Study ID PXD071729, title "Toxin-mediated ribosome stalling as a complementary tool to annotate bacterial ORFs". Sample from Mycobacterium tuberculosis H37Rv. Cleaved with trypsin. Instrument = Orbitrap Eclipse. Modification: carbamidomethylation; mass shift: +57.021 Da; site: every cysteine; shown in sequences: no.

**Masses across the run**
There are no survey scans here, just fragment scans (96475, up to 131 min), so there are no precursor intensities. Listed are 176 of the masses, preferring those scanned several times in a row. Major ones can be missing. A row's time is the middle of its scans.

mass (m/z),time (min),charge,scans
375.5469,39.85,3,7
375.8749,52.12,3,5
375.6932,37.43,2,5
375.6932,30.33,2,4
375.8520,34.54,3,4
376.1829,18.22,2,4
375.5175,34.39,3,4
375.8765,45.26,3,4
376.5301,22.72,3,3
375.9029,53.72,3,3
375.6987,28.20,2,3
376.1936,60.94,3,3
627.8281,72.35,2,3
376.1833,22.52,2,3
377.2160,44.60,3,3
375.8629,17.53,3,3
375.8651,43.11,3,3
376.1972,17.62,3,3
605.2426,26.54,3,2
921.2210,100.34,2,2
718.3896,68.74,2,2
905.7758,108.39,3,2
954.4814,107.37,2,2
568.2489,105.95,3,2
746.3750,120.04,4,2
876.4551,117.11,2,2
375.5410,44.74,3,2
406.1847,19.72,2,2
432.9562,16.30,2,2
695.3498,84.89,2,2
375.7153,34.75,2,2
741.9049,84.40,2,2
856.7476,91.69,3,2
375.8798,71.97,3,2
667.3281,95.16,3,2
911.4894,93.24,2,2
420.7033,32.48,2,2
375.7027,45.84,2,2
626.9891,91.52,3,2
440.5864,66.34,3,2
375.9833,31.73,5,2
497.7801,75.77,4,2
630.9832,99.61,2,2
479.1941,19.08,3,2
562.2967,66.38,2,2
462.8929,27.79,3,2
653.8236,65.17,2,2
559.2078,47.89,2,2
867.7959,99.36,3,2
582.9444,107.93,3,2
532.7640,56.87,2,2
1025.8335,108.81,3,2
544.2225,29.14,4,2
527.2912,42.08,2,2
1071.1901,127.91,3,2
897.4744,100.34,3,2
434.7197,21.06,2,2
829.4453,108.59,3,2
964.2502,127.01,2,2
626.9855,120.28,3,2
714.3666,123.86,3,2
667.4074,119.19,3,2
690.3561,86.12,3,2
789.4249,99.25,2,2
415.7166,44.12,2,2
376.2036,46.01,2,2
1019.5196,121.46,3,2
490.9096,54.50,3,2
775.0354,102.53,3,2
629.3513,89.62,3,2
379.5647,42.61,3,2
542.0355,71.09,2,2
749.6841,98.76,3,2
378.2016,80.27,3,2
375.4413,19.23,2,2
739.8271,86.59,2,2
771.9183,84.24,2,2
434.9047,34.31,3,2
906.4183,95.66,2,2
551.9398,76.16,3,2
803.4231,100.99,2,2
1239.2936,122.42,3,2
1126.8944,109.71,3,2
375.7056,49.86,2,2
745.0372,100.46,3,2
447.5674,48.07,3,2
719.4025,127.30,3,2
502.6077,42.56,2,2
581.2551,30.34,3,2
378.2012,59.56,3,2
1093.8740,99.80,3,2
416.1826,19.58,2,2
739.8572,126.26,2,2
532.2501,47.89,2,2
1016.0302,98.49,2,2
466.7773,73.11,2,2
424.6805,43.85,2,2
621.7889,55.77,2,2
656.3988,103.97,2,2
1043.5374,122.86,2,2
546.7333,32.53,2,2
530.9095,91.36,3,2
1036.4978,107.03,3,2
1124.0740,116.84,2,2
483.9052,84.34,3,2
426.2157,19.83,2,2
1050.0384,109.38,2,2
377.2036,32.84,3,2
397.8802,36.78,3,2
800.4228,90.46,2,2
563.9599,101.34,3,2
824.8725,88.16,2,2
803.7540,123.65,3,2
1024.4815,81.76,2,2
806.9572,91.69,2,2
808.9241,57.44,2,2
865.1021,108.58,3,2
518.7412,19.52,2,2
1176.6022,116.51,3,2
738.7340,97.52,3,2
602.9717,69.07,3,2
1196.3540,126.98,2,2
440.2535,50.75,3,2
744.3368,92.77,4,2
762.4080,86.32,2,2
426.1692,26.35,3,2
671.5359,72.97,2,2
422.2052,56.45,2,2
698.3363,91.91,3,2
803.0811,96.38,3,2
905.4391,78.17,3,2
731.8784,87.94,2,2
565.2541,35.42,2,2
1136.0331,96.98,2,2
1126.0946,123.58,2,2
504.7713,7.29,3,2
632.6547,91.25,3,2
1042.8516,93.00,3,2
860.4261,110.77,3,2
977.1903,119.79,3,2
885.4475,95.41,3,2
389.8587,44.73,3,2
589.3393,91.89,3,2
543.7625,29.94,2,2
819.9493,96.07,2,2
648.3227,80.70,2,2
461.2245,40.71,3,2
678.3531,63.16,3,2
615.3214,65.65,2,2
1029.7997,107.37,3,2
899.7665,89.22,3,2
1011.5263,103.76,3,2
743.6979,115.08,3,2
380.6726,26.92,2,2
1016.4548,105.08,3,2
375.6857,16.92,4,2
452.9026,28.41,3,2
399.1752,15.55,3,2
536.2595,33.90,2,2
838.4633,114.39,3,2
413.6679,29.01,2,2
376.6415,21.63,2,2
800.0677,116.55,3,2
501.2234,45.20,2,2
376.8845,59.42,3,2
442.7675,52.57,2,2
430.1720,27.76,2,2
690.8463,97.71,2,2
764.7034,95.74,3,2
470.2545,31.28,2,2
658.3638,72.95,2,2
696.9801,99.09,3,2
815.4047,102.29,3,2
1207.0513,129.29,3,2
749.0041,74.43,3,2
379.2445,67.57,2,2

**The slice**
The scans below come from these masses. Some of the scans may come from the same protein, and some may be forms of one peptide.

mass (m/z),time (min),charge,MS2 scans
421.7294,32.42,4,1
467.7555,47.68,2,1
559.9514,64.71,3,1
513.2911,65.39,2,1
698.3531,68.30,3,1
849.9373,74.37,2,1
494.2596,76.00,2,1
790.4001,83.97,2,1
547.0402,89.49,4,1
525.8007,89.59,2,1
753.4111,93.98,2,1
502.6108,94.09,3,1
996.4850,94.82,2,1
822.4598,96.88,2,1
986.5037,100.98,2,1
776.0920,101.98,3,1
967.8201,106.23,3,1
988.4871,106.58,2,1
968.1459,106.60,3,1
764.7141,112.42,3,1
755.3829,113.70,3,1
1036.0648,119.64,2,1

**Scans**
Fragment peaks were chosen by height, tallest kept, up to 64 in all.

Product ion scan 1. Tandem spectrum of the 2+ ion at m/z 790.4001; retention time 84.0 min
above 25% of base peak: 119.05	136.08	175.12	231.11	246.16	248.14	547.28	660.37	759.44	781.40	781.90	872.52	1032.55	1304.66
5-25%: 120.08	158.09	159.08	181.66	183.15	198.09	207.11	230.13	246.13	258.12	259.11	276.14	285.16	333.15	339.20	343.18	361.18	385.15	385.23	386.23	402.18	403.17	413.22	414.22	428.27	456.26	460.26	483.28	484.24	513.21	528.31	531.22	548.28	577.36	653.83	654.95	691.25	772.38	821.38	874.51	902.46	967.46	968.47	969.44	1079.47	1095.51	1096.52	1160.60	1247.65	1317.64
Top hit: QFGSQCIVLSVDAR 0.99
Protein: Imidazole glycerol phosphate synthase subunit HisF (hisF, P9WMM3)
Peaks accounted for: 175.12 y1, 246.16 y2, 361.18 y3, 460.26 y4, 547.28 y5, 660.37 y6, 759.44 y7, 872.52 y8, 1032.55 y9, 1160.60 y10, 1247.65 y11, 1304.66 y12, 276.14 b2, 333.15 b3, 158.09 y1-NH3, 343.18 y3-H2O, 258.12 b2-H2O, 259.11 b2-NH3, 402.18 b4-H2O, 403.17 b4-NH3, 531.22 b5-NH3, 691.25 b6-NH3, 248.14 a2, 781.40 p-H2O(2+), 781.90 p-NH3(2+), 120.08 imm(F)

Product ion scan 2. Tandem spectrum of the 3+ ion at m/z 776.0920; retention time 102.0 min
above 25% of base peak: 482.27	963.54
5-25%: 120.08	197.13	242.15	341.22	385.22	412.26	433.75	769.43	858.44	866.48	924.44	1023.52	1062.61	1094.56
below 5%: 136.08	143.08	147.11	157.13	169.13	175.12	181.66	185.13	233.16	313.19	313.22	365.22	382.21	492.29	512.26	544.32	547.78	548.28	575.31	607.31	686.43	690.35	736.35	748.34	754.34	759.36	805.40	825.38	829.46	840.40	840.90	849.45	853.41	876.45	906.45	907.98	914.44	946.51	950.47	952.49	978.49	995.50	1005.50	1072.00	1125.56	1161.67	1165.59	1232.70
Top hit: AAVVAYETAFAAVVPPPQIAANR 0.99
Protein: Uncharacterized PPE family protein PPE33 (PPE33, P9WI03)
Peaks accounted for: 175.12 y1, 544.32 y5, 769.43 y7, 385.22 y7(2+), 866.48 y8, 433.75 y8(2+), 963.54 y9, 482.27 y9(2+), 1062.61 y10, 1161.67 y11, 1232.70 y12, 143.08 b2, 242.15 b3, 341.22 b4, 412.26 b5, 575.31 b6, 805.40 b8, 876.45 b9, 1023.52 b10, 1094.56 b11, 1165.59 b12, 849.45 y8-NH3, 946.51 y9-NH3, 858.44 b9-H2O, 1005.50 b10-H2O, 313.22 a4, 157.13 internal IA-CO, 169.13 internal VP-CO, 185.13 internal IA, 197.13 internal VP, 313.19 internal QIA, 120.08 imm(F), 136.08 imm(Y)

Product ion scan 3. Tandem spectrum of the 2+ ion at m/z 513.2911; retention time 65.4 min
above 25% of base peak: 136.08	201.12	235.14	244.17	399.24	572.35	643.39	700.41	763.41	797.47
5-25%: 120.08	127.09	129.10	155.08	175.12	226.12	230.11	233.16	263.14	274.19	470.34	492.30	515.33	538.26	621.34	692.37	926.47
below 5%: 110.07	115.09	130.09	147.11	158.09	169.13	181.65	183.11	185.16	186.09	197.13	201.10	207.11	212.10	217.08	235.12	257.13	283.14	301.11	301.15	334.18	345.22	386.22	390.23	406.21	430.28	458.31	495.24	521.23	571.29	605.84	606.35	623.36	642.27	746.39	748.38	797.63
Top hit: DLPGAGGLAVR 0.99
Protein: Imidazole glycerol phosphate synthase subunit HisF (hisF, P9WMM3)
Peaks accounted for: 175.12 y1, 274.19 y2, 345.22 y3, 458.31 y4, 515.33 y5, 572.35 y6, 643.39 y7, 700.41 y8, 797.47 y9, 399.24 y9(2+), 158.09 y1-NH3, 201.12 a2, 127.09 internal PG-CO, 155.08 internal PG, 186.09 internal GAG, 226.12 internal PGA, 283.14 internal PGAG
Apparently also in the isolation window: VYAAEAFVR, 2+, precursor 513.27. Ions: 263.14 b2, 334.18 b3, 492.30 y4, 621.34 y5, 692.37 y6, 763.41 y7, 926.47 y8

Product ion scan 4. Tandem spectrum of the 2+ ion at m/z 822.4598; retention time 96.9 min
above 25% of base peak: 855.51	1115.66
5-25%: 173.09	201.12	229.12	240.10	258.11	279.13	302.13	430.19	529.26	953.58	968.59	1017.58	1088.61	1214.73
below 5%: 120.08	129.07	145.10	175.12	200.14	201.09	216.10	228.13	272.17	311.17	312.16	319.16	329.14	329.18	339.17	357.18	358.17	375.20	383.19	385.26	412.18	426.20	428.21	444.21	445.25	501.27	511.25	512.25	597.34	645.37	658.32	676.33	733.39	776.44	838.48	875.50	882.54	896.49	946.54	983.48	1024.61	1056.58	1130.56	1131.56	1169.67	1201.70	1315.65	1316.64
Top hit: TAEQVFIPLTVGGGVR 0.99
Protein: Imidazole glycerol phosphate synthase subunit HisF (hisF, P9WMM3)
Peaks accounted for: 175.12 y1, 445.25 y5, 645.37 y7, 855.51 y9, 968.59 y10, 1115.66 y11, 1214.73 y12, 173.09 b2, 302.13 b3, 430.19 b4, 529.26 b5, 676.33 b6, 838.48 y9-NH3, 412.18 b4-H2O, 511.25 b5-H2O, 658.32 b6-H2O, 145.10 a2, 501.27 a5, 200.14 internal QV-CO, 201.09 internal AE, 201.12 internal TV, 228.13 internal QV, 240.10 internal EQ-H2O, 258.11 internal EQ, 329.14 internal AEQ, 375.20 internal QVF, 428.21 internal AEQV, 120.08 imm(F)
Apparently also in the isolation window: LDSQLAAAVM[Oxidation]GIQAIK, 2+, precursor 822.95. Ions: 229.12 b2, 444.21 b4, 875.50 y8, 946.54 y9, 1017.58 y10, 1088.61 y11, 1201.70 y12

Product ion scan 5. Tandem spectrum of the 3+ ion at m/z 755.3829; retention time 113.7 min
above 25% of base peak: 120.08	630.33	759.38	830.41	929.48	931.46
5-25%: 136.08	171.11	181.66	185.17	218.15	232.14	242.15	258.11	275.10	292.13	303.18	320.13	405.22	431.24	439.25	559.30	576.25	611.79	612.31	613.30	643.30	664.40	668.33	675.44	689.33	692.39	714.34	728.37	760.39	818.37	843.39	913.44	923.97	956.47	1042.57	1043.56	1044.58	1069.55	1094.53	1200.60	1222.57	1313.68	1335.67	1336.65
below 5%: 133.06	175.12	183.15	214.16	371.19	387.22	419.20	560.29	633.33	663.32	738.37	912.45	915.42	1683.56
Top hit: AADW[Trp->Kynurenin]QLEIYQLVAEAQQAGR 0.85
Protein: Probable cytoplasmic peptidase PepQ (pepQ, I6YDN6)
Peaks accounted for: 175.12 y1, 232.14 y2, 303.18 y3, 431.24 y4, 559.30 y5, 630.33 y6, 759.38 y7, 830.41 y8, 929.48 y9, 1042.57 y10, 258.11 b3, 576.25 b5, 689.33 b6, 818.37 b7, 931.46 b8, 1094.53 b9, 1222.57 b10, 1335.67 b11, 613.30 y6-NH3, 371.19 y7-H2O(2+), 912.45 y9-NH3, 913.44 b8-H2O, 171.11 internal VA, 242.15 internal QL, 292.13 internal YQ, 405.22 internal IYQ, 136.08 imm(Y)

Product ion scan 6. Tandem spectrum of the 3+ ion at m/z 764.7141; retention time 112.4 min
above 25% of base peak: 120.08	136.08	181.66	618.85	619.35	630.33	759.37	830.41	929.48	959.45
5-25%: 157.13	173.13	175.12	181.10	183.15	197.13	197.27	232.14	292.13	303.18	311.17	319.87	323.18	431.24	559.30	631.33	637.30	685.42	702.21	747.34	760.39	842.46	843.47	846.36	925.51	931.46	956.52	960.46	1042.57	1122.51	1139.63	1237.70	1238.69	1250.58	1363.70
Compared with scan 5, the neutral mass is about 27.99 Da heavier. Shared peaks include scan 5's y3, y4, y5, y6, y7, y8, y9 and y10. Shifted by that mass: that scan's b7 to 846.36, b8 to 959.45, b9 to 1122.51, b10 to 1250.58.
Top hit: AADW[Dioxidation]QLEIYQLVAEAQQAGR 0.80
Protein: Probable cytoplasmic peptidase PepQ (pepQ, I6YDN6), if the peptide is right
Peaks accounted for: 175.12 y1, 232.14 y2, 303.18 y3, 431.24 y4, 559.30 y5, 630.33 y6, 759.37 y7, 830.41 y8, 929.48 y9, 1042.57 y10, 846.36 b7, 959.45 b8, 1122.51 b9, 1250.58 b10, 292.13 internal YQ, 136.08 imm(Y)

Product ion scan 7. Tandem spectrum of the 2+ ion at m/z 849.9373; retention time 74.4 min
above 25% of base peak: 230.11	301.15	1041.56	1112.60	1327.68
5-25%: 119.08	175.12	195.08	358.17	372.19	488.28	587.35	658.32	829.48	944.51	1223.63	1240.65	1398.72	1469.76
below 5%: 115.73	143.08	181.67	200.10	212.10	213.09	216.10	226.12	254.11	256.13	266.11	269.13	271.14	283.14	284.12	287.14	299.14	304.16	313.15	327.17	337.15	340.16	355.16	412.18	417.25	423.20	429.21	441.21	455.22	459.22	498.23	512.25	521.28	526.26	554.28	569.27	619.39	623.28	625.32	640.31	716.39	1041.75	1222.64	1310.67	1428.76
Top hit: TQAASQAPDLEVAIER 0.99
Protein: Probable cytoplasmic peptidase PepQ (pepQ, I6YDN6)
Peaks accounted for: 175.12 y1, 304.16 y2, 417.25 y3, 488.28 y4, 587.35 y5, 716.39 y6, 829.48 y7, 944.51 y8, 1041.56 y9, 521.28 y9(2+), 1112.60 y10, 1240.65 y11, 1327.68 y12, 1398.72 y13, 1469.76 y14, 230.11 b2, 301.15 b3, 372.19 b4, 459.22 b5, 658.32 b7, 287.14 y2-NH3, 1222.64 y11-H2O, 1223.63 y11-NH3, 1310.67 y12-NH3, 212.10 b2-H2O, 213.09 b2-NH3, 283.14 b3-H2O, 284.12 b3-NH3, 355.16 b4-NH3, 441.21 b5-H2O, 569.27 b6-H2O, 640.31 b7-H2O, 143.08 internal AA, 200.10 internal QA, 216.10 internal SQ, 271.14 internal QAA, 358.17 internal QAAS, 412.18 internal QAPD, 455.22 internal PDLE, 554.28 internal PDLEV, 625.32 internal PDLEVA

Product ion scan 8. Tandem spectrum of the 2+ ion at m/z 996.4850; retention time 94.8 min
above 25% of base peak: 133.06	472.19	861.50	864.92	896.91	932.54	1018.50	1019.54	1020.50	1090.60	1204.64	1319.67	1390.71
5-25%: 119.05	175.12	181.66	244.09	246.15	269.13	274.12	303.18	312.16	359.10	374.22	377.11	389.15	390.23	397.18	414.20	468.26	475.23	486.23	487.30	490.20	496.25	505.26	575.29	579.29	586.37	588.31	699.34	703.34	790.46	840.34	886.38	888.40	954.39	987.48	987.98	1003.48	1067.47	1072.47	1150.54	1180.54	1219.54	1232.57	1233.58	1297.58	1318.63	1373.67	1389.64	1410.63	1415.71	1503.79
Top hit: GADLGVGEILLNSM[Oxidation]DADGTK 0.90
Protein: Imidazole glycerol phosphate synthase subunit HisF (hisF, P9WMM3)
Peaks accounted for: 840.34 y8, 954.39 y9, 1067.47 y10, 244.09 b3, 414.20 b5, 699.34 b8, 1003.48 y10-CH4SO, 1415.71 y14-CH4SO, 987.48 p-H2O(2+), 987.98 p-NH3(2+)
Apparently also in the isolation window: VVPGGGQVM[Oxidation]MPAFDIGDAGR, 2+, precursor 995.48. Ions: 175.12 y1, 303.18 y3, 475.23 y5, 588.31 y6, 1018.50 y10

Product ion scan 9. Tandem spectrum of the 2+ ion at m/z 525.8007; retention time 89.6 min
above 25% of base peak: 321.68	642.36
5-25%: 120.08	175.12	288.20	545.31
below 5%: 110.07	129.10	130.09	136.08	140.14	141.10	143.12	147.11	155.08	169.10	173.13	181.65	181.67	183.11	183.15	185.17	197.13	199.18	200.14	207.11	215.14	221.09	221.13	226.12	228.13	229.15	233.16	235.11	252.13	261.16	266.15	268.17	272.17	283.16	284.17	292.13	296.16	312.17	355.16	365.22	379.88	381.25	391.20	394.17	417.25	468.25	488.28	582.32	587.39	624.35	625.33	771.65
Top hit: [Gln->pyro-Glu]-QALLPGAELR 0.99
Protein: Probable cytoplasmic peptidase PepQ (pepQ, I6YDN6)
Peaks accounted for: 175.12 y1, 288.20 y2, 417.25 y3, 488.28 y4, 545.31 y5, 642.36 y6, 321.68 y6(2+), 296.16 b3, 624.35 y6-H2O, 625.33 y6-NH3, 155.08 a2, 268.17 a3, 226.12 internal PGA, 355.16 internal PGAE, 381.25 internal LLPG, 468.25 internal PGAEL

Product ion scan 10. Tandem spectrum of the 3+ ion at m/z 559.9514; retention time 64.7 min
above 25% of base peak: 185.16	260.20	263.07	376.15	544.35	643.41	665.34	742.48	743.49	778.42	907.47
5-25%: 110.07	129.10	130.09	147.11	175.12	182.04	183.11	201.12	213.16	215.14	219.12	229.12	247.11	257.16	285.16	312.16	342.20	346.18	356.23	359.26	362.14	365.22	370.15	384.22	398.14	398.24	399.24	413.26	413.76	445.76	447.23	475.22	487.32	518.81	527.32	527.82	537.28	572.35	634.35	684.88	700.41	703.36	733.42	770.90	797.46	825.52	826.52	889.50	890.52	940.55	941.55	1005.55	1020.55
Against scan 3, the neutral mass is about 652.26 Da heavier. Recurring here: scan 3's y1, y6, y8, y9 and y9(2+).
Top hit: M[Oxidation]YADRDLPGAGGLAVR 0.90
Protein: Imidazole glycerol phosphate synthase subunit HisF (hisF, P9WMM3)
Peaks accounted for: 175.12 y1, 572.35 y6, 700.41 y8, 797.46 y9, 399.24 y9(2+), 257.16 y2-NH3, 342.20 y8-NH3(2+)
Apparently also in the isolation window: LDM[Oxidation]VVGGAVLK, 2+, precursor 559.32. Ions: 147.11 y1, 229.12 b2, 260.20 y2, 359.26 y3, 376.15 b3, 475.22 b4, 487.32 y5, 544.35 y6, 643.41 y7, 742.48 y8

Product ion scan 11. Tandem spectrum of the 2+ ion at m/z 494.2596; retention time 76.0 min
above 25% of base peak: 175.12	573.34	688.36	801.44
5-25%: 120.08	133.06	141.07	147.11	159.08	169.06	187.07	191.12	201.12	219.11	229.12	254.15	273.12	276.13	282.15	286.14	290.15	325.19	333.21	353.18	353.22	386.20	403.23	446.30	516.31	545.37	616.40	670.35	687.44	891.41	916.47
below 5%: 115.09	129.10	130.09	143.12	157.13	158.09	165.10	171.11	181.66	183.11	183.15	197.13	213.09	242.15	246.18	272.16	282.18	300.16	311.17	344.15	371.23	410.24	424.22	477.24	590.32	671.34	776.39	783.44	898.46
Top hit: ADLDGLLDR 0.99
Protein: Uncharacterized PPE family protein PPE33 (PPE33, P9WI03)
Peaks accounted for: 175.12 y1, 290.15 y2, 403.23 y3, 516.31 y4, 573.34 y5, 688.36 y6, 801.44 y7, 916.47 y8, 187.07 b2, 300.16 b3, 158.09 y1-NH3, 273.12 y2-NH3, 386.20 y3-NH3, 670.35 y6-H2O, 671.34 y6-NH3, 783.44 y7-H2O, 898.46 y8-H2O, 169.06 b2-H2O, 282.15 b3-H2O, 159.08 a2, 272.16 a3, 143.12 internal GL-CO, 171.11 internal GL, 201.12 internal DL-CO, 229.12 internal DL, 286.14 internal LDG, 344.15 internal DLD
Apparently also in the isolation window: EGLAAVISVK, 2+, precursor 493.80. Ions: 147.11 y1, 246.18 y2, 333.21 y3, 446.30 y4, 545.37 y5, 616.40 y6, 687.44 y7

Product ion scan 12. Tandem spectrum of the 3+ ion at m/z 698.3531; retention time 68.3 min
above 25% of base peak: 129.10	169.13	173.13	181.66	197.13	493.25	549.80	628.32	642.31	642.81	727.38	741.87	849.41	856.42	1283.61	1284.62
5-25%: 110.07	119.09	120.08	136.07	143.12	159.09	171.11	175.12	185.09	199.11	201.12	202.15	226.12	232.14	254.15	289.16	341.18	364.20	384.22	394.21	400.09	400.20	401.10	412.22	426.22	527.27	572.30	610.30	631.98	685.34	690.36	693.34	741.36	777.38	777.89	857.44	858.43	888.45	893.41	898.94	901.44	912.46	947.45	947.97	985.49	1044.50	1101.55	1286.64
Top hit: TVPVGSAPTPSGWEVTTHGGR 0.99
Protein: Imidazole glycerol phosphate synthase subunit HisF (hisF, P9WMM3)
Peaks accounted for: 175.12 y1, 232.14 y2, 289.16 y3, 426.22 y4, 527.27 y5, 628.32 y6, 727.38 y7, 364.20 y7(2+), 856.42 y8, 1283.61 y12, 642.31 y12(2+), 741.36 y14(2+), 201.12 b2, 610.30 y6-H2O, 173.13 a2, 254.15 internal PVG, 341.18 internal PVGS, 412.22 internal PVGSA, 110.07 imm(H), 159.09 imm(W), 642.81 y12(2+) iso1, 1284.62 y12 iso1

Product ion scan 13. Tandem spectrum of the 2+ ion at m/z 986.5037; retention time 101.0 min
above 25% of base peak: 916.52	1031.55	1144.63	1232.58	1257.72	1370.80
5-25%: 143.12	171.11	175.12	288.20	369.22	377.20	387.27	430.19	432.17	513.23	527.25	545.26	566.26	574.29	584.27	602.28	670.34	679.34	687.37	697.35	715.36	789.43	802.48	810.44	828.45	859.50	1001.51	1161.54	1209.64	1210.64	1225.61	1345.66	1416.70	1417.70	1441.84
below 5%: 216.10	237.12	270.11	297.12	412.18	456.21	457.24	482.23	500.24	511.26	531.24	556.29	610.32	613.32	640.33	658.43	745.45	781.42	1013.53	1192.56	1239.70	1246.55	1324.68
Top hit: VAVNTAAIACPDLLADMAR 0.90
Protein: Imidazole glycerol phosphate synthase subunit HisF (hisF, P9WMM3)
Peaks accounted for: 175.12 y1, 377.20 y3, 789.43 y7, 1001.51 y9, 1161.54 y10, 1232.58 y11, 1345.66 y12, 1416.70 y13, 171.11 b2, 545.26 y5-H2O, 610.32 b7-NH3, 143.12 a2, 1417.70 y13 iso1
Apparently also in the isolation window: GLGSDTAILLDGGGSSAIVLR, 2+, precursor 986.54. Ions: 288.20 y2, 387.27 y3, 430.19 b5, 531.24 b6, 602.28 b7, 715.36 b8, 745.45 y7, 802.48 y8, 828.45 b9, 859.50 y9, 916.52 y10, 1031.55 y11, 1144.63 y12, 1257.72 y13, 1370.80 y14, 1441.84 y15

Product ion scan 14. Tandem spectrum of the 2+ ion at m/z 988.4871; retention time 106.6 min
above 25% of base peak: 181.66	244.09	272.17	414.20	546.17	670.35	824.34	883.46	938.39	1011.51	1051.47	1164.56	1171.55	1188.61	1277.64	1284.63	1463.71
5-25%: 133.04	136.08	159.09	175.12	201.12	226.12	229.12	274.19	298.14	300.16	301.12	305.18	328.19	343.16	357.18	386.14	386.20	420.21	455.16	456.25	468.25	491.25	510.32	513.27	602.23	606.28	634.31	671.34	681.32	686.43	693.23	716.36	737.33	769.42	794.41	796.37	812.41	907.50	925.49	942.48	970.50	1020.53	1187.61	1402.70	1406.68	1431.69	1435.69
Compared with scan 8, the neutral mass is about 16.00 Da lighter. The peaks in common include scan 8's b3 and b5. Shifted by that mass: scan 8's y8 to 824.34, y9 to 938.39, y10 to 1051.47.
Top hit: GADLGVGEILLNSMDADGTK 0.99
Protein: Imidazole glycerol phosphate synthase subunit HisF (hisF, P9WMM3)
Peaks accounted for: 305.18 y3, 420.21 y4, 491.25 y5, 606.28 y6, 737.33 y7, 824.34 y8, 938.39 y9, 1051.47 y10, 1164.56 y11, 1277.64 y12, 1406.68 y13, 1463.71 y14, 244.09 b3, 357.18 b4, 414.20 b5, 513.27 b6, 812.41 b9, 925.49 b10, 681.32 b8-H2O, 794.41 b9-H2O, 907.50 b10-H2O, 386.20 a5, 201.12 internal DL-CO, 229.12 internal DL, 300.16 internal ADL, 343.16 internal GVGE

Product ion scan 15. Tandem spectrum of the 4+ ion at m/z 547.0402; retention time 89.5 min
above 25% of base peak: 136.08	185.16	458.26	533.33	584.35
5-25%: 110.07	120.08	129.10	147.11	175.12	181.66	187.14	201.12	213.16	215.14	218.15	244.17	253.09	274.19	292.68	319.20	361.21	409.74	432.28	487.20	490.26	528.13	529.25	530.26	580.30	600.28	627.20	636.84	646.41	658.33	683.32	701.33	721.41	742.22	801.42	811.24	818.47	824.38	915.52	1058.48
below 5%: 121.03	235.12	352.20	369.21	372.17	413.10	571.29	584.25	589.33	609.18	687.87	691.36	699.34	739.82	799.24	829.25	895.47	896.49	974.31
Top hit: LVSFHDLTIEDPPHPQLAR 0.99
Protein: Fe2OG dioxygenase domain-containing protein (Rv1000c, L7N6A4)
Peaks accounted for: 175.12 y1, 584.35 y5, 292.68 y5(2+), 721.41 y6, 361.21 y6(2+), 818.47 y7, 409.74 y7(2+), 915.52 y8, 458.26 y8(2+), 580.30 y10(2+), 636.84 y11(2+), 801.42 y14(2+), 658.33 y17(3+), 691.36 y18(3+), 213.16 b2, 699.34 b6, 571.29 y10-H2O(2+), 895.47 b8-H2O, 185.16 a2, 187.14 internal LT-CO, 215.14 internal LT, 235.12 internal PH, 253.09 internal HD, 487.20 internal SFHD, 110.07 imm(H), 120.08 imm(F)

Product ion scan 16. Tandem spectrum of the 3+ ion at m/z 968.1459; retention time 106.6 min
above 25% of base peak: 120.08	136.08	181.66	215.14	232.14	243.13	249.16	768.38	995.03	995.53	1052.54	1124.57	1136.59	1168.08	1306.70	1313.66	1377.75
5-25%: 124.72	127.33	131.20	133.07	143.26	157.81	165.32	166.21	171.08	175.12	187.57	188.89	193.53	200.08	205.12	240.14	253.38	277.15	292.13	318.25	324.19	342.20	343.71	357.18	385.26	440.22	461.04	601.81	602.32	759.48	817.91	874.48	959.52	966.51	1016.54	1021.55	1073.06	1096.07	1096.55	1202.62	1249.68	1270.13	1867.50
Top hit: YLSGFSGSN[Deamidated]GALLVFADERDAVLATDGR 0.90
Protein: Probable cytoplasmic peptidase PepQ (pepQ, I6YDN6)
Peaks accounted for: 175.12 y1, 232.14 y2, 1202.62 y11, 601.81 y11(2+), 768.38 y14(2+), 817.91 y15(2+), 966.51 y18(2+), 995.03 y19(2+), 1052.54 y20(2+), 1096.07 y21(2+), 1124.57 y22(2+), 1168.08 y23(2+), 1270.13 y25(2+), 277.15 b2, 249.16 a2, 292.13 internal SGF, 357.18 internal N[Deamidated]GAL, 120.08 imm(F), 136.08 imm(Y), 995.53 y19(2+) iso1

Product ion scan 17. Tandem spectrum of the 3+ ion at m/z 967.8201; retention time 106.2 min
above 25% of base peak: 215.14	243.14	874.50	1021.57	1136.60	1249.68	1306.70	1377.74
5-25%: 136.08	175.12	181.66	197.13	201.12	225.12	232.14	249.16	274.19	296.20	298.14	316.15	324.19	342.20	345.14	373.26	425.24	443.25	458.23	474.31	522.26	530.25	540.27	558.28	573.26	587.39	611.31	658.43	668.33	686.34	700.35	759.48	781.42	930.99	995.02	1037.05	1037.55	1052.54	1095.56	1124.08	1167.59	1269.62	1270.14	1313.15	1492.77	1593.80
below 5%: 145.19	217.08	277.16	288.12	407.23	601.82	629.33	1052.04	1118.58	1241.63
Against scan 16, this peptide measures about 0.98 Da lighter. Shared peaks include that scan's b2, y1, y2, y11(2+) and y19(2+). Shifted by that mass, divided by the ion's charge: scan 16's y20(2+) to 1052.04, y21(2+) to 1095.56, y22(2+) to 1124.08, y23(2+) to 1167.59, y25(2+) to 1269.62.
Top hit: YLSGFSGSNGALLVFADERDAVLATDGR 0.90
Protein: Probable cytoplasmic peptidase PepQ (pepQ, I6YDN6)
Peaks accounted for: 175.12 y1, 232.14 y2, 601.82 y11(2+), 930.99 y17(2+), 995.02 y19(2+), 1052.04 y20(2+), 1095.56 y21(2+), 1124.08 y22(2+), 1167.59 y23(2+), 1269.62 y25(2+), 1313.15 y26(2+), 277.16 b2, 249.16 a2, 136.08 imm(Y), 1052.54 y20(2+) iso1
Apparently also in the isolation window: ELVTDAGLDFDTALTVVR, 2+, precursor 968.01. Ions: 243.14 b2, 274.19 y2, 342.20 b3, 373.26 y3, 443.25 b4, 474.31 y4, 558.28 b5, 587.39 y5, 658.43 y6, 759.48 y7, 874.50 y8, 1021.57 y9, 1136.60 y10, 1249.68 y11, 1306.70 y12, 1377.74 y13, 1492.77 y14

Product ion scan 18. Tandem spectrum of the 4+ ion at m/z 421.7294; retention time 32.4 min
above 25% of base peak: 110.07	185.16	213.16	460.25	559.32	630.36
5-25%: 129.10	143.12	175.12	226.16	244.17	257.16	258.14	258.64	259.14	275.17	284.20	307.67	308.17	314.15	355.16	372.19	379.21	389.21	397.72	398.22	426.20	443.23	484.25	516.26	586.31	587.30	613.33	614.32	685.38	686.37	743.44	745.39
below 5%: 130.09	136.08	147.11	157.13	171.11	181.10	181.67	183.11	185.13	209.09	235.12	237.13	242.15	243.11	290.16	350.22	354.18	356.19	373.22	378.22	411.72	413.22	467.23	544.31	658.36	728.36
Top hit: QPGIHAVHVSNGDKPK 0.90
Protein: Uncharacterized PPE family protein PPE33 (PPE33, P9WI03)
Peaks accounted for: 147.11 y1, 244.17 y2, 544.31 y5, 658.36 y6, 745.39 y7, 129.10 y1-H2O, 130.09 y1-NH3, 226.16 y2-H2O, 728.36 y7-NH3, 209.09 b2-NH3, 378.22 b4-H2O, 516.26 b5-NH3, 586.31 b6-H2O, 587.30 b6-NH3, 685.38 b7-H2O, 686.37 b7-NH3, 411.72 b8-H2O(2+), 110.07 imm(H)
Apparently also in the isolation window: VLAVANQK, 2+, precursor 421.76. Ions: 213.16 b2, 275.17 y2, 284.20 b3, 389.21 y3, 460.25 y4, 559.32 y5, 630.36 y6, 743.44 y7

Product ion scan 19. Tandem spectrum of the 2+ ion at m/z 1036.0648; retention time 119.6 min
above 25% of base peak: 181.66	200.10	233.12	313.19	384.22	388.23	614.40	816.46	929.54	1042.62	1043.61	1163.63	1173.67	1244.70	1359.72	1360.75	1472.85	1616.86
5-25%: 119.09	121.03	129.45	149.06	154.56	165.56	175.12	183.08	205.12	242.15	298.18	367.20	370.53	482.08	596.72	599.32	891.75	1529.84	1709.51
Top hit: AQIAASGLDAMLISDLINVR 0.99
Protein: Probable cytoplasmic peptidase PepQ (pepQ, I6YDN6)
Peaks accounted for: 175.12 y1, 388.23 y3, 614.40 y5, 816.46 y7, 929.54 y8, 1042.62 y9, 1173.67 y10, 1244.70 y11, 1359.72 y12, 1529.84 y14, 1616.86 y15, 200.10 b2, 313.19 b3, 384.22 b4, 599.32 b7, 183.08 b2-NH3, 367.20 b4-NH3, 242.15 internal QI

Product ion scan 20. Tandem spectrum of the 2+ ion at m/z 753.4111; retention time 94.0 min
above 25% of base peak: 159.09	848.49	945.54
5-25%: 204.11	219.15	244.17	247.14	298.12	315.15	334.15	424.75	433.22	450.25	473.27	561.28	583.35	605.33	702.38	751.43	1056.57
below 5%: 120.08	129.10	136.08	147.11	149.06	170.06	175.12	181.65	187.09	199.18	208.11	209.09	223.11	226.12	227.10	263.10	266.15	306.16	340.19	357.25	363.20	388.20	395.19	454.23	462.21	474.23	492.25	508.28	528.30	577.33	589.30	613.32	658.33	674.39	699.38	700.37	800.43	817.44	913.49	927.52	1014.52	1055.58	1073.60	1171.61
Top hit: VFWQPPPAPEIPK 0.99
Protein: Uncharacterized PPE family protein PPE33 (PPE33, P9WI03)
Peaks accounted for: 147.11 y1, 244.17 y2, 357.25 y3, 583.35 y5, 751.43 y7, 848.49 y8, 424.75 y8(2+), 945.54 y9, 473.27 y9(2+), 1073.60 y10, 247.14 b2, 433.22 b3, 561.28 b4, 658.33 b5, 129.10 y1-H2O, 927.52 y9-H2O, 1056.57 y10-NH3, 528.30 y10-H2O(2+), 219.15 a2, 209.09 internal PE-H2O, 226.12 internal QP, 227.10 internal PE, 266.15 internal PPA, 306.16 internal FW-CO, 315.15 internal WQ, 334.15 internal FW, 340.19 internal PEI, 363.20 internal PPPA, 395.19 internal PAPE, 462.21 internal FWQ, 492.25 internal PPAPE, 508.28 internal PAPEI, 589.30 internal PPPAPE, 605.33 internal PPAPEI, 120.08 imm(F), 159.09 imm(W)

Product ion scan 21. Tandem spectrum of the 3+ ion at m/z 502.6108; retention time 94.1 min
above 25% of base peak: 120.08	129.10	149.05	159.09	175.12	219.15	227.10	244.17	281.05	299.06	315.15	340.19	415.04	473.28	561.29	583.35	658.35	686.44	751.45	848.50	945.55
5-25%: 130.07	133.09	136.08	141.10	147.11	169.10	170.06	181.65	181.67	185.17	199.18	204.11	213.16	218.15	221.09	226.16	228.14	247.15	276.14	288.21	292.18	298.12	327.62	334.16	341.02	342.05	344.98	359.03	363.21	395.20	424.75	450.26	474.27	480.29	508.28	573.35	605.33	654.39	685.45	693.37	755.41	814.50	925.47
Same neutral mass as scan 20, at another charge and at about the same time. Shared peaks include that scan's y1, y2, y5, y7, y8, y8(2+), y9 and y9(2+).
Top hit: VFWQPPPAPEIPK 0.99
Protein: Uncharacterized PPE family protein PPE33 (PPE33, P9WI03)
Peaks accounted for: 147.11 y1, 244.17 y2, 583.35 y5, 292.18 y5(2+), 654.39 y6, 751.45 y7, 848.50 y8, 424.75 y8(2+), 945.55 y9, 473.28 y9(2+), 247.15 b2, 561.29 b4, 658.35 b5, 129.10 y1-H2O, 226.16 y2-H2O, 219.15 a2, 340.19 internal PEI, 363.21 internal PPPA, 395.20 internal PAPE, 508.28 internal PAPEI, 605.33 internal PPAPEI, 120.08 imm(F), 159.09 imm(W)

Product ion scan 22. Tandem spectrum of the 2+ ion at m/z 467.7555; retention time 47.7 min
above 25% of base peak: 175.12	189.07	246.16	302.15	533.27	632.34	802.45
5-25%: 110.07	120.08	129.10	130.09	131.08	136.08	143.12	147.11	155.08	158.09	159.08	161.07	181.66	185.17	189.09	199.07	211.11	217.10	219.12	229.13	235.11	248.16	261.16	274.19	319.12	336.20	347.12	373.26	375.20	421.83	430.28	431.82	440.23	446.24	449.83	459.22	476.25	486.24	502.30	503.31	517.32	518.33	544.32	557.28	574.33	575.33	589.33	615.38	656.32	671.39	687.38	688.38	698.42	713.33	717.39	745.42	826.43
Top hit: ATM[Oxidation]LEVVR 0.90
Protein: Imidazole glycerol phosphate synthase subunit HisF (hisF, P9WMM3)
Peaks accounted for: 175.12 y1, 274.19 y2, 373.26 y3, 502.30 y4, 615.38 y5, 158.09 y1-NH3, 698.42 y6-CH4SO, 155.08 b2-H2O

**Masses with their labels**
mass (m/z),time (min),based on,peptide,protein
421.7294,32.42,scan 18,QPGIHAVHVSNGDKPK,PPE33
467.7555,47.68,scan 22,ATM[Oxidation]LEVVR,hisF
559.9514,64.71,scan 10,M[Oxidation]YADRDLPGAGGLAVR,hisF
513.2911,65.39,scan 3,DLPGAGGLAVR,hisF
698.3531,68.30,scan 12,TVPVGSAPTPSGWEVTTHGGR,hisF
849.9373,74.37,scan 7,TQAASQAPDLEVAIER,pepQ
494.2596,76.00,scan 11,ADLDGLLDR,PPE33
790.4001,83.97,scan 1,QFGSQCIVLSVDAR,hisF
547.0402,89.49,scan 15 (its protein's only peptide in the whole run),LVSFHDLTIEDPPHPQLAR,Fe2OG dioxygenase domain-containing protein (L7N6A4) (rests on one peptide)
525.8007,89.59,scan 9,[Gln->pyro-Glu]-QALLPGAELR,pepQ
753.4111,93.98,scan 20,VFWQPPPAPEIPK,PPE33
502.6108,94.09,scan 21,VFWQPPPAPEIPK,PPE33
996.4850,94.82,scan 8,GADLGVGEILLNSM[Oxidation]DADGTK,hisF
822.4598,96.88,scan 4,TAEQVFIPLTVGGGVR,hisF
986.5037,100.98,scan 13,VAVNTAAIACPDLLADMAR,hisF
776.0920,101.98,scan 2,AAVVAYETAFAAVVPPPQIAANR,PPE33
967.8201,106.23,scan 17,YLSGFSGSNGALLVFADERDAVLATDGR,pepQ
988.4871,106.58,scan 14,GADLGVGEILLNSMDADGTK,hisF
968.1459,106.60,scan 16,YLSGFSGSN[Deamidated]GALLVFADERDAVLATDGR,pepQ
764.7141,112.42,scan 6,AADW[Dioxidation]QLEIYQLVAEAQQAGR (uncertain),"pepQ, if the peptide is right"
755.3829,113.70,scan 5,AADW[Trp->Kynurenin]QLEIYQLVAEAQQAGR,pepQ
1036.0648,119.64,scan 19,AQIAASGLDAMLISDLINVR,pepQ

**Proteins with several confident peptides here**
- Scans 1, 3, 4, 8, 10, 12, 13, 14 and 22: 8 peptides of Imidazole glycerol phosphate synthase subunit HisF (hisF, P9WMM3). These scans cover residues 1-16, 71-78, 80-95, 111-164 and 178-197 of its 267 residues.
- Scans 2, 11, 18, 20 and 21: 4 peptides of Uncharacterized PPE family protein PPE33 (PPE33, P9WI03). These scans cover residues 92-114, 282-294, 430-438 and 442-457 of its 468 residues.
- Scans 5, 7, 9, 16, 17 and 19: 5 peptides of Probable cytoplasmic peptidase PepQ (pepQ, I6YDN6). These scans cover residues 12-59, 62-77 and 242-271 of its 372 residues. Scan 6 may belong here too.